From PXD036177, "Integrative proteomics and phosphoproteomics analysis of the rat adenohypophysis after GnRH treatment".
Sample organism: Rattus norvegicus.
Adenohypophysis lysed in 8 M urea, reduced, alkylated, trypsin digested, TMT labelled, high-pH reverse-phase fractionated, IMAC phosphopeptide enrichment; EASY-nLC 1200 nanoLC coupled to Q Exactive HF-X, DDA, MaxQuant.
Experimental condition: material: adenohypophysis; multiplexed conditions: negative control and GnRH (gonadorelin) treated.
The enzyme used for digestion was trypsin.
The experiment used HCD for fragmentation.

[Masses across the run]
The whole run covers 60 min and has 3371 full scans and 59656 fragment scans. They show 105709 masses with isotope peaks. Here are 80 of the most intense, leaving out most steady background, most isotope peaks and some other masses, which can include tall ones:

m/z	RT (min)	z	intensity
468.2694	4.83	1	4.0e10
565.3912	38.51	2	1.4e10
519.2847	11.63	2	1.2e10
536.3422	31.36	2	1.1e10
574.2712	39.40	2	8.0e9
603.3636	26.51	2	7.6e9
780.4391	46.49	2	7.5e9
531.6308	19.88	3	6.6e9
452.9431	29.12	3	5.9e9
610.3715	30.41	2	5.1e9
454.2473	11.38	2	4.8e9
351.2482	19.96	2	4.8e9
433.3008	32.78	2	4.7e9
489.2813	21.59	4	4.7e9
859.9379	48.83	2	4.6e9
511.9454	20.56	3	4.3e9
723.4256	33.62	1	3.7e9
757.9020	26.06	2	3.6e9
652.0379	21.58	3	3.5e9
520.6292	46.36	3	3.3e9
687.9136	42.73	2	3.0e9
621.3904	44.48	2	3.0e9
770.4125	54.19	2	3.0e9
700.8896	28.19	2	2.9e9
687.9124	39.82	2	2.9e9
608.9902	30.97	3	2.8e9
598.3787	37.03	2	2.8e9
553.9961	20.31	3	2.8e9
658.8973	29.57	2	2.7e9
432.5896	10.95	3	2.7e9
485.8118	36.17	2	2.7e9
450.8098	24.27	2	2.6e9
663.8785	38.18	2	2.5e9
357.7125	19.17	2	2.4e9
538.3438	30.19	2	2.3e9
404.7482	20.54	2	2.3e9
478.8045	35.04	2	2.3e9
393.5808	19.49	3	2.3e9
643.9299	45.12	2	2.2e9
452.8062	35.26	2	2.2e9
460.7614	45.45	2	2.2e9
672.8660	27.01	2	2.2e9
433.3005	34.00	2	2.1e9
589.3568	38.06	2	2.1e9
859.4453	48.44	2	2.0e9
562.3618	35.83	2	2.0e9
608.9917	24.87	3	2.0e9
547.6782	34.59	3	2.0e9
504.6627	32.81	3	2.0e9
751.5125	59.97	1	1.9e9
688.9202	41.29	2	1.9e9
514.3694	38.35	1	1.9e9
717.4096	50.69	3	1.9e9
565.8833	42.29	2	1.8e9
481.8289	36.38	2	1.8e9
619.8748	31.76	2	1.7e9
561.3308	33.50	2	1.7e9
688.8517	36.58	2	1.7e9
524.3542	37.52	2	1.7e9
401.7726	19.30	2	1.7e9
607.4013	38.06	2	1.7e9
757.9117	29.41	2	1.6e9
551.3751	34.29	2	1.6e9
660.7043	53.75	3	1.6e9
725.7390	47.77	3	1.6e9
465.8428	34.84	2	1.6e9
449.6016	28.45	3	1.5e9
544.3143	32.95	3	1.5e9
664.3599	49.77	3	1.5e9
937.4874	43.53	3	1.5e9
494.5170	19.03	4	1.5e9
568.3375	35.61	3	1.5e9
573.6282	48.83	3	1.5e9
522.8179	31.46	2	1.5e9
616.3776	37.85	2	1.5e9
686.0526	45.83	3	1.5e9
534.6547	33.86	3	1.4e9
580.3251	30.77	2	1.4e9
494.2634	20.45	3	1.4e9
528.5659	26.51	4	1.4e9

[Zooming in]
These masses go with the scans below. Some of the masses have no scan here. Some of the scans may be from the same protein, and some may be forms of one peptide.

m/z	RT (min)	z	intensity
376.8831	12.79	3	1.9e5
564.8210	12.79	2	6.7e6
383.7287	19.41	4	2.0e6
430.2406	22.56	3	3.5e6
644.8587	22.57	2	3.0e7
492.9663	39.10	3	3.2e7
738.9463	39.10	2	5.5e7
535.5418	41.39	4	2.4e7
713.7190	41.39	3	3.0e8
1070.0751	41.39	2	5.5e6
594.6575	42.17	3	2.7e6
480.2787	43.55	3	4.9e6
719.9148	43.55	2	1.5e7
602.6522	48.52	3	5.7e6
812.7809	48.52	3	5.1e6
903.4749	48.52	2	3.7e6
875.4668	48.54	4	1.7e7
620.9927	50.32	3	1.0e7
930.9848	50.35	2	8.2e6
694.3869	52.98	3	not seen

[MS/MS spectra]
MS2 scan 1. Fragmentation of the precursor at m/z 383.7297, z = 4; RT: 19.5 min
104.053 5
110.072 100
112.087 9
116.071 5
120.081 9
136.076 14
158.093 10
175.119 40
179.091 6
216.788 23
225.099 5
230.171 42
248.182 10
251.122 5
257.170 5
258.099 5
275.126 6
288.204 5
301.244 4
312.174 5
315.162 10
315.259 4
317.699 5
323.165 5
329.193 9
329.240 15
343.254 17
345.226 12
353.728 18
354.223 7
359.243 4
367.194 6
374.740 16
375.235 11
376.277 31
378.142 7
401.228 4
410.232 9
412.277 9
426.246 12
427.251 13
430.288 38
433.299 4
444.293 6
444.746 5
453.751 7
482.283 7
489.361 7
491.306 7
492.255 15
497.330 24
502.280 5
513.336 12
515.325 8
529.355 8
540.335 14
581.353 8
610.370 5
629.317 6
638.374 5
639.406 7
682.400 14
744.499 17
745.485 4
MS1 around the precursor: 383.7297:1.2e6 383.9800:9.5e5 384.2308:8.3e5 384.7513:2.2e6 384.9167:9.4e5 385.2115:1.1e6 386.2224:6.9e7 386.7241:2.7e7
Rank 1: [+229.1629]-VTVPSHTVHGIR
Posterior probability: 99%
Matched peaks: 110.072: imm. H, 112.087: imm. R-17, 158.093: y1-17, 175.119: y1, 230.171: tag ion, 288.204: y2, 301.244: a1, 329.240: b1, 345.226: y3, 401.228: y7-18(2+), 410.232: y7(2+), 412.277: b2-18, 430.288: b2, 444.746: y8-18(2+), 453.751: y8(2+), 482.283: y4, 502.280: y9(2+), 529.355: b3, 581.353: y5, 682.400: y6

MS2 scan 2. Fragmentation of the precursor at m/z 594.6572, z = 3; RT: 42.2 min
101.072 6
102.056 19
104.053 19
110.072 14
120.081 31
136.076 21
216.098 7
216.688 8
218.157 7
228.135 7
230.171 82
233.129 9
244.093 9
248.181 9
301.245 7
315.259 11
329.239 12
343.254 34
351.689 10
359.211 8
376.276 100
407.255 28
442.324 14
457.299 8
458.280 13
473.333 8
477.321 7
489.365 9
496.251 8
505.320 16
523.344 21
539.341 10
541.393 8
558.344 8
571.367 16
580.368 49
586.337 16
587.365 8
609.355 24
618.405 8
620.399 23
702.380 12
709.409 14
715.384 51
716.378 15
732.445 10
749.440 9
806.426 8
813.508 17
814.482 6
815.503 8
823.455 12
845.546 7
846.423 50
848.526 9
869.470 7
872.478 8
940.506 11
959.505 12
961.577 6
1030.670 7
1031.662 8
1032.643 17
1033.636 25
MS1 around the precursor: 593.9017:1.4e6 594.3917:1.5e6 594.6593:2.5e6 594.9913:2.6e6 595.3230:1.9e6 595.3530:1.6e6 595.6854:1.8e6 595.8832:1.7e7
Rank 1: [+229.1629]-VQEEMLNEGFK[+229.1629]
Posterior probability: 99%
Matched peaks: 101.072: imm. Q, 102.056: imm. E, 104.053: imm. M, 120.081: imm. F, 230.171: tag ion, 301.245: a1, 329.239: b1, 376.276: y1, 457.299: b2, 523.344: y2, 558.344: a3, 580.368: y3, 586.337: b3, 709.409: y4, 715.384: b4, 806.426: y5-17, 823.455: y5, 846.423: b5, 959.505: b6

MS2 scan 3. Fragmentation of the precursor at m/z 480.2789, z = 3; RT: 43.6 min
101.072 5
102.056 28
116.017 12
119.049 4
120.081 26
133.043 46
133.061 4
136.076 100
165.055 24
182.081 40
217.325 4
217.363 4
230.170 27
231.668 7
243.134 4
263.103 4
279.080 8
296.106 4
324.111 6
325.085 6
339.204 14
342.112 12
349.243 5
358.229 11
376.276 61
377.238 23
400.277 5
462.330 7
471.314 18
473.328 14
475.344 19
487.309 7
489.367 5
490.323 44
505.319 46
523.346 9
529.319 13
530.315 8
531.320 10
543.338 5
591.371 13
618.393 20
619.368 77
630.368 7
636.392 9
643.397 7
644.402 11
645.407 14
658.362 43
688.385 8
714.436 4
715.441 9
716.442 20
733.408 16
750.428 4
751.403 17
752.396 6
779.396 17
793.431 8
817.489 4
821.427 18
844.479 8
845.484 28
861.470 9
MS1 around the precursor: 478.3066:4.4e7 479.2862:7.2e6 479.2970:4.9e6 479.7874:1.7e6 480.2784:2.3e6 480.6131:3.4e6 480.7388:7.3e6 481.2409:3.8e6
Rank 1: [+229.1629]-GLEEYLEK[+229.1629]
Posterior probability: 99%
Matched peaks: 102.056: imm. E, 136.076: imm. Y, 230.170: tag ion, 376.276: y1, 400.277: b2, 487.309: y2-18, 505.319: y2, 529.319: b3, 630.368: a4, 658.362: b4, 793.431: a5, 821.427: b5

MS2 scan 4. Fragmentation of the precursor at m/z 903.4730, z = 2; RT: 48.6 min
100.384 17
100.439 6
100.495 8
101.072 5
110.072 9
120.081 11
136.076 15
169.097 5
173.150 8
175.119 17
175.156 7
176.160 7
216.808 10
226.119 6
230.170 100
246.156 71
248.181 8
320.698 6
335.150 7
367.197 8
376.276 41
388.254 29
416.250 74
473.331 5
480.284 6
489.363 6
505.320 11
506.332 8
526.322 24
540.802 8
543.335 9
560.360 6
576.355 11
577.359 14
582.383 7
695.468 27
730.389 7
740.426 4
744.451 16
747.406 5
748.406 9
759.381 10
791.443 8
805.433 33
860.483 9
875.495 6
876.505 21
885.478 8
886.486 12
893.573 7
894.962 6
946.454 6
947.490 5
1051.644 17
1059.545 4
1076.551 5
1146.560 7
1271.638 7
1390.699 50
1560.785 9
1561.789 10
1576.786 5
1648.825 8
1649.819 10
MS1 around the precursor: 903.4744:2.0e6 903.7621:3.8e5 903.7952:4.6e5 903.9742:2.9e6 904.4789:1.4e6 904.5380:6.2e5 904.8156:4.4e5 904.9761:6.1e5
Rank 1: [+229.1629]-WPFSLSEQQLDAR
Posterior probability: 99%
Matched peaks: 101.072: imm. Q, 120.081: imm. F, 175.119: y1, 230.170: tag ion, 246.156: y2, 388.254: a1, 416.250: b1, 730.389: y6, 747.406: b4, 860.483: b5, 894.962: prec-17(2+), 946.454: y8, 1059.545: y9, 1076.551: b7, 1146.560: y10, 1390.699: y12, 1560.785: b11, 1561.789: b11 13C

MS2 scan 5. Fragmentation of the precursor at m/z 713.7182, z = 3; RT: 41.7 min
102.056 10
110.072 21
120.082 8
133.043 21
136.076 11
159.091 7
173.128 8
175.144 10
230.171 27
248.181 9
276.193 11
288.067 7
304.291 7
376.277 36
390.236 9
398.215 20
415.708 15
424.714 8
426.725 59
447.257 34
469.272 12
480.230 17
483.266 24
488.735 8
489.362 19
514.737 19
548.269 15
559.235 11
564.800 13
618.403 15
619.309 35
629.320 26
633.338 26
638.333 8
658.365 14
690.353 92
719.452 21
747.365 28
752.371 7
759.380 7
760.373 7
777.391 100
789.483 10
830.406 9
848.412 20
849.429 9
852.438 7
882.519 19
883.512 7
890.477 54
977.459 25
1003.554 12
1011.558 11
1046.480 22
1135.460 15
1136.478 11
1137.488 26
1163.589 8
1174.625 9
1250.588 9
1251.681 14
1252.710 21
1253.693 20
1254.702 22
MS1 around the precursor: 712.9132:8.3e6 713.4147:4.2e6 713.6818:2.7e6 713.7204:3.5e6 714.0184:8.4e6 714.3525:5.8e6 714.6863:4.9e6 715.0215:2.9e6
Rank 1: [+229.1629]-ELGEHGLYEYTELK[+229.1629]
Posterior probability: 99%
Matched peaks: 102.056: imm. E, 110.072: imm. H, 136.076: imm. Y, 230.171: tag ion, 376.277: y1, 398.215: b5(2+), 426.725: b6(2+), 483.266: b7(2+), 489.362: y2, 564.800: b8(2+), 618.403: y3, 629.320: b9(2+), 658.365: b4, 719.452: y4, 752.371: b11-18(2+), 852.438: b6, 882.519: y5, 1011.558: y6, 1174.625: y7

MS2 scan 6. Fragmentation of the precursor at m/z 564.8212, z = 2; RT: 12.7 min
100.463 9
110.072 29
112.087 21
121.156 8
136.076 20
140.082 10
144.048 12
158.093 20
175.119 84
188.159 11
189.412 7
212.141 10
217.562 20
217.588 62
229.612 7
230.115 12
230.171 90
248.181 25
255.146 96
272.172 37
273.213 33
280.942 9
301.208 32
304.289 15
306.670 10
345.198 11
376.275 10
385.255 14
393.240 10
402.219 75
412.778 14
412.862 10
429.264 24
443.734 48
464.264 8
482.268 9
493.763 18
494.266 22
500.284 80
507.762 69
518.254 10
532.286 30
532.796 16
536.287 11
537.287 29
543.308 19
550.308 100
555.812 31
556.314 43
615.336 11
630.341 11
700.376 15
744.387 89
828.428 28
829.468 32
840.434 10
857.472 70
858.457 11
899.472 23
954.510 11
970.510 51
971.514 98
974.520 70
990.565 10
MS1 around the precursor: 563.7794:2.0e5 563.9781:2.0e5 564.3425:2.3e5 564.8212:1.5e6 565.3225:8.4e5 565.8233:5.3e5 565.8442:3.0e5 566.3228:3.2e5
Rank 1: [+229.1629]-AQNSNLPR
Posterior probability: 99%
Matched peaks: 112.087: imm. R-17, 158.093: y1-17, 175.119: y1, 230.171: tag ion, 255.146: y2-17, 272.172: y2, 273.213: a1, 301.208: b1, 385.255: y3, 429.264: b2, 482.268: y4-17, 543.308: b3, 555.812: prec-18(2+), 556.314: prec-17(2+), 630.341: b4, 700.376: y6, 744.387: b5, 828.428: y7, 829.468: a6, 840.434: b6-17, 857.472: b6, 954.510: b7

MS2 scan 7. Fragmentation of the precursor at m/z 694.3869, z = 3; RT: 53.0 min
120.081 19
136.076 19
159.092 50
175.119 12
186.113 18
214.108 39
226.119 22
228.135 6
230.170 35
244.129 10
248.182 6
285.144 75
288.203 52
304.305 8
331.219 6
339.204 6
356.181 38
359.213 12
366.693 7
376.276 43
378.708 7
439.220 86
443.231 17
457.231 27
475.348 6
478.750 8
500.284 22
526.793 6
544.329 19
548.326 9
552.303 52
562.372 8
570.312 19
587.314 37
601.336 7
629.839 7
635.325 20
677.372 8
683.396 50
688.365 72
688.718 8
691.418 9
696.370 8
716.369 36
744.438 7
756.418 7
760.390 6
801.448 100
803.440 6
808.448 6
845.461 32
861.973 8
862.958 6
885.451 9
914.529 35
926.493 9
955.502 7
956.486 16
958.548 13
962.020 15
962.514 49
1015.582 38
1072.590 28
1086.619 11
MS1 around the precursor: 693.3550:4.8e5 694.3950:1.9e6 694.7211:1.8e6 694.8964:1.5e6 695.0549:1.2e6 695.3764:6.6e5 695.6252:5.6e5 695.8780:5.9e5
Rank 1: none found
Seems to contain ions of: [+229.1629]-SINPDEAVAYGAAVQAAILM[+15.9949]GDK[+229.1629], 4+, precursor 695.38. Ions: 376.276: y1, 544.329: b3, 548.326: y3, 808.448: y5, 885.451: b6, 956.486: b7

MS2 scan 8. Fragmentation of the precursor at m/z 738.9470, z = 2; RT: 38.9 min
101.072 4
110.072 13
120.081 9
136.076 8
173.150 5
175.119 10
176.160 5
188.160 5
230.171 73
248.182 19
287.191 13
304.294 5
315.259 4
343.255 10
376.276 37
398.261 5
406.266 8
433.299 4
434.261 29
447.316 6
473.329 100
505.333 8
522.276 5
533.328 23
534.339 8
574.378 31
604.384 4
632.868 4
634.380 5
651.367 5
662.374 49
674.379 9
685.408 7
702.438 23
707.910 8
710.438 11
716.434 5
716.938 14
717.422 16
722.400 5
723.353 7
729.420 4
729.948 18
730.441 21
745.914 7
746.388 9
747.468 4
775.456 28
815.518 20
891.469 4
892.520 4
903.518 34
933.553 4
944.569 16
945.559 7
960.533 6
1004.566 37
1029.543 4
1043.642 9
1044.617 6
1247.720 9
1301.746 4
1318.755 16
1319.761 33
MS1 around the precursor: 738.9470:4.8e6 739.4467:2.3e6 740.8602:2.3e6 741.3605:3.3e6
Rank 1: [+229.1629]-GFVEIQTPK[+229.1629]
Posterior probability: 99%
Matched peaks: 101.072: imm. Q, 120.081: imm. F, 230.171: tag ion, 287.191: b1, 376.276: y1, 406.266: a2, 434.261: b2, 473.329: y2, 505.333: a3, 533.328: b3, 574.378: y3, 634.380: a4, 662.374: b4, 685.408: y4-17, 702.438: y4, 729.948: prec-18(2+), 730.441: prec-17(2+), 775.456: b5, 815.518: y5, 903.518: b6, 944.569: y6, 1004.566: b7, 1043.642: y7

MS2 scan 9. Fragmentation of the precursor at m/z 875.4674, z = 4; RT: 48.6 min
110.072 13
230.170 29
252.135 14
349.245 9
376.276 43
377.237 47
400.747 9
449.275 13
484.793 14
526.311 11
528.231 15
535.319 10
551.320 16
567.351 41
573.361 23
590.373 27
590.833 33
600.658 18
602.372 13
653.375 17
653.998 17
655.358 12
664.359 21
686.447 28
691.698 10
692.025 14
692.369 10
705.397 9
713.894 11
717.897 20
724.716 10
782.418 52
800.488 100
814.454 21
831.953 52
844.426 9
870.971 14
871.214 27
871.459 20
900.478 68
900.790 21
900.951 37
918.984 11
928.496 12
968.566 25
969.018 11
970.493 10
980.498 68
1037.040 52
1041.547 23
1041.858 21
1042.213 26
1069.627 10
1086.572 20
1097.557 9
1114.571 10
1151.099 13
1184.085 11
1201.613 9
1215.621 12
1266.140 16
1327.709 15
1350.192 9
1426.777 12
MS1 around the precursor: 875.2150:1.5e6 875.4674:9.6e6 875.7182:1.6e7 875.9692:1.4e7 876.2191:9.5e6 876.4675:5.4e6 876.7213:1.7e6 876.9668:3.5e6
Rank 1: [+229.1629]-FPVLNPATEEVIC[+57.0215]HVEEGDK[+229.1629]ADVDK[+229.1629]
Posterior probability: 55%
Runners-up: [+229.1629]-FPVINPATEEVIC[+57.0215]HVEEGDK[+229.1629]ADVDK[+229.1629] (prob. 45%)
I/L variants: identical fragment masses.
Matched peaks (top candidate): 110.072: imm. H, 230.170: tag ion, 349.245: a1, 376.276: y1, 377.237: b1, 528.231: internal PATEE, 567.351: y6(2+), 573.361: b3, 590.373: y3, 600.658: y12(3+), 653.375: y8(2+), 653.998: y13(3+), 686.447: b4, 691.698: y14(3+), 705.397: y4, 717.897: y9(2+), 724.716: y15(3+), 782.418: y10(2+), 800.488: b5, 831.953: y11(2+), 844.426: y18(3+), 870.971: prec-18(4+), 871.214: prec-17(4+), 871.459: prec-17(4+) 13C, 900.478: y12(2+), 918.984: b14(2+), 968.566: b7, 970.493: b22(3+), 980.498: y13(2+), 1037.040: y14(2+), 1041.547: y24(3+), 1041.858: b24(3+), 1069.627: b8, 1086.572: y15(2+), 1097.557: b17(2+), 1151.099: y16(2+), 1215.621: y17(2+), 1266.140: y18(2+), 1327.709: b10, 1350.192: y20(2+), 1426.777: b11

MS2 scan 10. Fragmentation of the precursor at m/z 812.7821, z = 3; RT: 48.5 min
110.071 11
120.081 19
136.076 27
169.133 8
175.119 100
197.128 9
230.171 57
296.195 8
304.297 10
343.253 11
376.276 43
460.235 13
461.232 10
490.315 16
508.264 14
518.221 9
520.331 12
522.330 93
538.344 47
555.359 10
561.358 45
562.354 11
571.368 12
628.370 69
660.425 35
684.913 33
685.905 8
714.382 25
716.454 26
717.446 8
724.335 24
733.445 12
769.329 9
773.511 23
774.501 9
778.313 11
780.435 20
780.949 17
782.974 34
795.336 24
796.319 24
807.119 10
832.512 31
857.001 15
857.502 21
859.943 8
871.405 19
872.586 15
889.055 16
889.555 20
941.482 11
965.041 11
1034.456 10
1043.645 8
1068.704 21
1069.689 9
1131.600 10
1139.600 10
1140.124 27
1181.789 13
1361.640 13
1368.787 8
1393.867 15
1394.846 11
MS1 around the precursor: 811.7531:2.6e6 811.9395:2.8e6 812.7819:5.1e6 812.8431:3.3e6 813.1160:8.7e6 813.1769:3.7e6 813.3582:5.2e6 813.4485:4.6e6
Rank 1: [+229.1629]-YDTDFYVLDK[+229.1629]YPLAVR
Posterior probability: 99%
Matched peaks: 120.081: imm. F, 136.076: imm. Y, 175.119: y1, 230.171: tag ion, 508.264: b2, 538.344: y7(2+), 555.359: y5, 724.335: b4, 857.001: y12(2+), 857.502: y12(2+) 13C, 859.943: b10(2+), 871.405: b5, 941.482: b11(2+), 965.041: y14(2+), 1034.456: b6, 1131.600: b15(2+), 1361.640: b9

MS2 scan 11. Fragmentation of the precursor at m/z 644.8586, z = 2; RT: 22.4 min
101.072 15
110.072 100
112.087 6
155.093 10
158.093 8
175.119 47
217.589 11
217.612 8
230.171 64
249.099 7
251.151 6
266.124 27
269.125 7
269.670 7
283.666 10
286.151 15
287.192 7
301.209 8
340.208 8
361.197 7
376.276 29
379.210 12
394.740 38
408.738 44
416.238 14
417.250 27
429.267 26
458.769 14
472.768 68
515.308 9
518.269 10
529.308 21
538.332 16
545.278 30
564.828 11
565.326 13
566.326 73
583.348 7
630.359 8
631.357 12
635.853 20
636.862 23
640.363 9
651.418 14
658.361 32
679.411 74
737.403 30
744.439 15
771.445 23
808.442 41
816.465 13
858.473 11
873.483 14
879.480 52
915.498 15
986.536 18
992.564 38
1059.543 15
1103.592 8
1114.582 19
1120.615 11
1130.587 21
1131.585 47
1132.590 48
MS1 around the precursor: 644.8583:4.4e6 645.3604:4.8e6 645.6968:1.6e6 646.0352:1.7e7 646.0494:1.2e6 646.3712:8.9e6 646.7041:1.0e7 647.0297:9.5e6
Rank 1: [+229.1629]-GEEILSGAQR
Posterior probability: 99%
Matched peaks: 101.072: imm. Q, 112.087: imm. R-17, 158.093: y1-17, 175.119: y1, 230.171: tag ion, 286.151: y2-17, 287.192: b1, 416.238: b2, 518.269: y5, 545.278: b3, 631.357: y6, 635.853: prec-18(2+), 658.361: b4, 744.439: y7, 771.445: b5, 858.473: b6, 873.483: y8, 915.498: b7, 986.536: b8

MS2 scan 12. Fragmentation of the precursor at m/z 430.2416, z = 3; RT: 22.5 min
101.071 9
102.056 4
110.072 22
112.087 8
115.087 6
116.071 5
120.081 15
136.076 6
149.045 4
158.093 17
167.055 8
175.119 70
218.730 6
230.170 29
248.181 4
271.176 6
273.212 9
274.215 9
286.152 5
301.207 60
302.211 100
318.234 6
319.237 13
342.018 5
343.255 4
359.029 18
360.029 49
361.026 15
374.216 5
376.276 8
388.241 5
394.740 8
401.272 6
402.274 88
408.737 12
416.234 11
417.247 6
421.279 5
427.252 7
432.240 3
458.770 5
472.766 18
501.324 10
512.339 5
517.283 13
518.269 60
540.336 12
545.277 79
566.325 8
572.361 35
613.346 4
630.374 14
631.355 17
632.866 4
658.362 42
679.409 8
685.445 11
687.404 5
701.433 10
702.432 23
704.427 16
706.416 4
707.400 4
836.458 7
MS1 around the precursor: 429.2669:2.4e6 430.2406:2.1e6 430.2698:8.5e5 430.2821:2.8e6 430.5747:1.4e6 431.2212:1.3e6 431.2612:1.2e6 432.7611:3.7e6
The same neutral mass as scan 11, in a different charge state and at about the same time. The peaks in common include scan 11's b2, b3, b4, y1, y5 and y6.
Rank 1: [+229.1629]-GEEILSGAQR
Posterior probability: 99%
Matched peaks: 101.071: imm. Q, 102.056: imm. E, 112.087: imm. R-17, 158.093: y1-17, 175.119: y1, 230.170: tag ion, 286.152: y2-17, 374.216: y3, 388.241: a2, 416.234: b2, 517.283: a3, 518.269: y5, 545.277: b3, 613.346: y6-18, 631.355: y6, 658.362: b4

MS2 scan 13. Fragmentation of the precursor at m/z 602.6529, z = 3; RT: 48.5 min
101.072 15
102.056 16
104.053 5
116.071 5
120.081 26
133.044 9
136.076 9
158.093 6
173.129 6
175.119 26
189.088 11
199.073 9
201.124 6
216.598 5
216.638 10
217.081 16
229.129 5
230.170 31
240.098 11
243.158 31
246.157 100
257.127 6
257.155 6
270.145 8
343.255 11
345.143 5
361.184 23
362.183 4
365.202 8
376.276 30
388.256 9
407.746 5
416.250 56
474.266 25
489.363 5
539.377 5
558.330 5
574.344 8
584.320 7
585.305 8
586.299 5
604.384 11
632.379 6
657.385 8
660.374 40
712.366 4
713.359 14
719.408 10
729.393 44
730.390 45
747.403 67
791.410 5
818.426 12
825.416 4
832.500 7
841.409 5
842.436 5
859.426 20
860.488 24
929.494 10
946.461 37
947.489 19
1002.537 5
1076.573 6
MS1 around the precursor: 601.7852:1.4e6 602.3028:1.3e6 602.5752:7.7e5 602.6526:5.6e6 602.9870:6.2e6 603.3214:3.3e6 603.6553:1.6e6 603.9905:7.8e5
The same neutral mass as scan 4, in a different charge state and at about the same time. Recurring here: that scan's b1, b4, b5, b7, y1, y2, y6 and y8.
Rank 1: [+229.1629]-WPFSLSEQQLDAR
Posterior probability: 99%
Matched peaks: 101.072: imm. Q, 102.056: imm. E, 120.081: imm. F, 158.093: y1-17, 173.129: internal SL-28, 175.119: y1, 189.088: internal SE-28, 199.073: internal SE-18, 201.124: internal SL, 217.081: internal SE, 229.129: y2-17, 230.170: tag ion, 246.157: y2, 257.127: internal QQ, 345.143: internal SEQ, 361.184: y3, 388.256: a1, 416.250: b1, 474.266: y4, 584.320: y5-18, 585.305: y5-17, 632.379: a3, 660.374: b3, 713.359: y6-17, 719.408: a4, 729.393: b4-18, 730.390: y6, 747.403: b4, 859.426: y7, 860.488: b5, 946.461: y8, 1076.573: b7

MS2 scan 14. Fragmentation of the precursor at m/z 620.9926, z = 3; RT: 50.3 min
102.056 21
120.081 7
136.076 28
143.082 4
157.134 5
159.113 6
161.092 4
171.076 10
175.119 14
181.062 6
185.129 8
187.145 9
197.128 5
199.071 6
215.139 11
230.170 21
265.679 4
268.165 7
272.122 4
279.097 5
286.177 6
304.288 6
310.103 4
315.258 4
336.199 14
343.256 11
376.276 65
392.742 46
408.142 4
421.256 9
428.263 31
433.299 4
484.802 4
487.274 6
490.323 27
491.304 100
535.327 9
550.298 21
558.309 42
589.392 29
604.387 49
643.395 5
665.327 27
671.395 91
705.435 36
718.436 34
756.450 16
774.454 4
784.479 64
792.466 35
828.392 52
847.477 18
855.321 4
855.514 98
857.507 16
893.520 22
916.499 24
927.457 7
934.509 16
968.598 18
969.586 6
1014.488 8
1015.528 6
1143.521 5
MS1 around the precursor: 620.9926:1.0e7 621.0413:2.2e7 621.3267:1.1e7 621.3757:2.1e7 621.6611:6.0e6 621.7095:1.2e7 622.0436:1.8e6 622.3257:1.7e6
Rank 1: [+229.1629]-IFVEESVYDEFVR
Posterior probability: 99%
Matched peaks: 102.056: imm. E, 120.081: imm. F, 136.076: imm. Y, 175.119: y1, 230.170: tag ion, 315.258: a1, 343.256: b1, 408.142: internal YDE, 421.256: y3, 490.323: b2, 550.298: y4, 589.392: b3, 665.327: y5, 718.436: b4, 828.392: y6, 847.477: b5, 916.499: b6-18, 927.457: y7, 934.509: b6, 1014.488: y8

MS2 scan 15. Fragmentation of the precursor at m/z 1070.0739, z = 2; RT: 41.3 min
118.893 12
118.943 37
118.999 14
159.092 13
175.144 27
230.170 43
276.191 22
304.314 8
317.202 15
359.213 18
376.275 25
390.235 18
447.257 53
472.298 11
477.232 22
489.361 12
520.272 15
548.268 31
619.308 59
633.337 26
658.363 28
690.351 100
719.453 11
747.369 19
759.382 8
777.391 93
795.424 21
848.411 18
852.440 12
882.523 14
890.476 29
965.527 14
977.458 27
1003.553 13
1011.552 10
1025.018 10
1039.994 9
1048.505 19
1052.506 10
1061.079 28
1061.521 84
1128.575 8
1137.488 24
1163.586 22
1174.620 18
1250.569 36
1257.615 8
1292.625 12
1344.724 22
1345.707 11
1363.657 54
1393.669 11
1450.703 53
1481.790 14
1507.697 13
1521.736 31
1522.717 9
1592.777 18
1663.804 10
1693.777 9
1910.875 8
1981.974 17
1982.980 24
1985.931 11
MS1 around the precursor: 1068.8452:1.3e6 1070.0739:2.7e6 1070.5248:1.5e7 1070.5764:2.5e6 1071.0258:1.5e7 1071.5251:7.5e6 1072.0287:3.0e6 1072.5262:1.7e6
The same neutral mass as scan 5, in a different charge state and at about the same time. The peaks in common include that scan's b4, b6, y1, y2, y4, y5, y6 and y7.
Rank 1: [+229.1629]-ELGEHGLYEYTELK[+229.1629]
Posterior probability: 99%
Matched peaks: 230.170: tag ion, 359.213: b1, 376.275: y1, 472.298: b2, 489.361: y2, 658.363: b4, 719.453: y4, 795.424: b5, 852.440: b6, 882.523: y5, 965.527: b7, 1011.552: y6, 1061.079: prec-18(2+), 1128.575: b8, 1174.620: y7, 1257.615: b9, 1344.724: y9, 1481.790: y10, 1521.736: b11

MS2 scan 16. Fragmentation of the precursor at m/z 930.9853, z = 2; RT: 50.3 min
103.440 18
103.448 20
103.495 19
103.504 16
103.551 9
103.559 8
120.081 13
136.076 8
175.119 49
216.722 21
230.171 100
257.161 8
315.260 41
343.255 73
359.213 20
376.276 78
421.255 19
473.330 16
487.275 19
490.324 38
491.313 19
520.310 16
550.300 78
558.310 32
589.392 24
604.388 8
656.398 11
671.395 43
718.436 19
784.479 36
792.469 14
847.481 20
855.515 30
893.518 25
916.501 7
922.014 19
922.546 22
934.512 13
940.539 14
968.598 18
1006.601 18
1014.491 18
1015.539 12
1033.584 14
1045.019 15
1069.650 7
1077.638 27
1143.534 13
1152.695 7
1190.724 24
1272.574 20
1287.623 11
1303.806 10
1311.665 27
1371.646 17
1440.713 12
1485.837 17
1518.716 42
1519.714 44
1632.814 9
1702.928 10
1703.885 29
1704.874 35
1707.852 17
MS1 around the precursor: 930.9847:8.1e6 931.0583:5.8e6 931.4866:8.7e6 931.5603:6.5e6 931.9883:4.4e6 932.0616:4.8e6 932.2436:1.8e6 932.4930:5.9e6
The same neutral mass as scan 14, in a different charge state and at about the same time. Recurring here: that scan's b3, b4, b5, b6, y1, y3, y4 and y8.
Rank 1: [+229.1629]-IFVEESVYDEFVR
Posterior probability: 99%
Matched peaks: 120.081: imm. F, 136.076: imm. Y, 175.119: y1, 230.171: tag ion, 257.161: y2-17, 315.260: a1, 343.255: b1, 421.255: y3, 490.324: b2, 550.300: y4, 589.392: b3, 718.436: b4, 847.481: b5, 916.501: b6-18, 934.512: b6, 1014.491: y8, 1033.584: b7, 1143.534: y9, 1272.574: y10, 1311.665: b9, 1371.646: y11, 1440.713: b10, 1518.716: y12, 1519.714: y12 13C

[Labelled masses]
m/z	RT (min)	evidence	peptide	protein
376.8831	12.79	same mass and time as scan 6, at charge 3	[+229.1629]-AQNSNLPR	Gbp7
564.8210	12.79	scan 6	[+229.1629]-AQNSNLPR	Gbp7
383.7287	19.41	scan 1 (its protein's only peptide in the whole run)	[+229.1629]-VTVPSHTVHGIR	Hepacam2 (rests on one peptide)
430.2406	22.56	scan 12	[+229.1629]-GEEILSGAQR	Dars1
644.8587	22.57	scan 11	[+229.1629]-GEEILSGAQR	Dars1
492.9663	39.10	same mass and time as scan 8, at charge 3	[+229.1629]-GFVEIQTPK[+229.1629]	Dars1
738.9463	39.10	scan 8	[+229.1629]-GFVEIQTPK[+229.1629]	Dars1
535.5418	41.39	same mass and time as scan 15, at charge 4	[+229.1629]-ELGEHGLYEYTELK[+229.1629]	Aldh1a1
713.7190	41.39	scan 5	[+229.1629]-ELGEHGLYEYTELK[+229.1629]	Aldh1a1
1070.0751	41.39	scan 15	[+229.1629]-ELGEHGLYEYTELK[+229.1629]	Aldh1a1
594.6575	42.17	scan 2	[+229.1629]-VQEEMLNEGFK[+229.1629]	Gbp7
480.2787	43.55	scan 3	[+229.1629]-GLEEYLEK[+229.1629]	Snx27
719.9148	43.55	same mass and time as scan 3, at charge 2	[+229.1629]-GLEEYLEK[+229.1629]	Snx27
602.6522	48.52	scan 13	[+229.1629]-WPFSLSEQQLDAR	Snx27
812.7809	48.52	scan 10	[+229.1629]-YDTDFYVLDK[+229.1629]YPLAVR	Dars1
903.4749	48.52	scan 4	[+229.1629]-WPFSLSEQQLDAR	Snx27
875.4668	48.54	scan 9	[+229.1629]-FPVLNPATEEVIC[+57.0215]HVEEGDK[+229.1629]ADVDK[+229.1629] (I or L uncertain)	Aldh1a1 (or a close relative)
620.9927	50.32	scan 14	[+229.1629]-IFVEESVYDEFVR	Aldh1a1
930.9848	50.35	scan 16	[+229.1629]-IFVEESVYDEFVR	Aldh1a1
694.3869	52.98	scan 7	unassigned	-

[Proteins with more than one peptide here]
- Scans 2 and 6: 2 peptides of RCG28487 (Gbp7, A6HW64). These scans cover residues 214-221 and 555-565 of its 627 residues.
- Scans 3, 4 and 13: 2 peptides of Sorting nexin-27 (Snx27, Q8K4V4). These scans cover residues 221-233 and 236-243 of its 539 residues.
- Scans 5, 9, 14, 15 and 16: 3 peptides of Aldehyde dehydrogenase 1A1 (Aldh1a1, P51647). These scans cover residues 38-62, 309-321 and 477-490 of its 501 residues. 1 of the peptides could also come from a close relative.
- Scans 8, 10, 11 and 12: 3 peptides of Aspartate--tRNA ligase, cytoplasmic (Dars1, P15178). These scans cover residues 214-222, 384-399 and 422-431 of its 501 residues.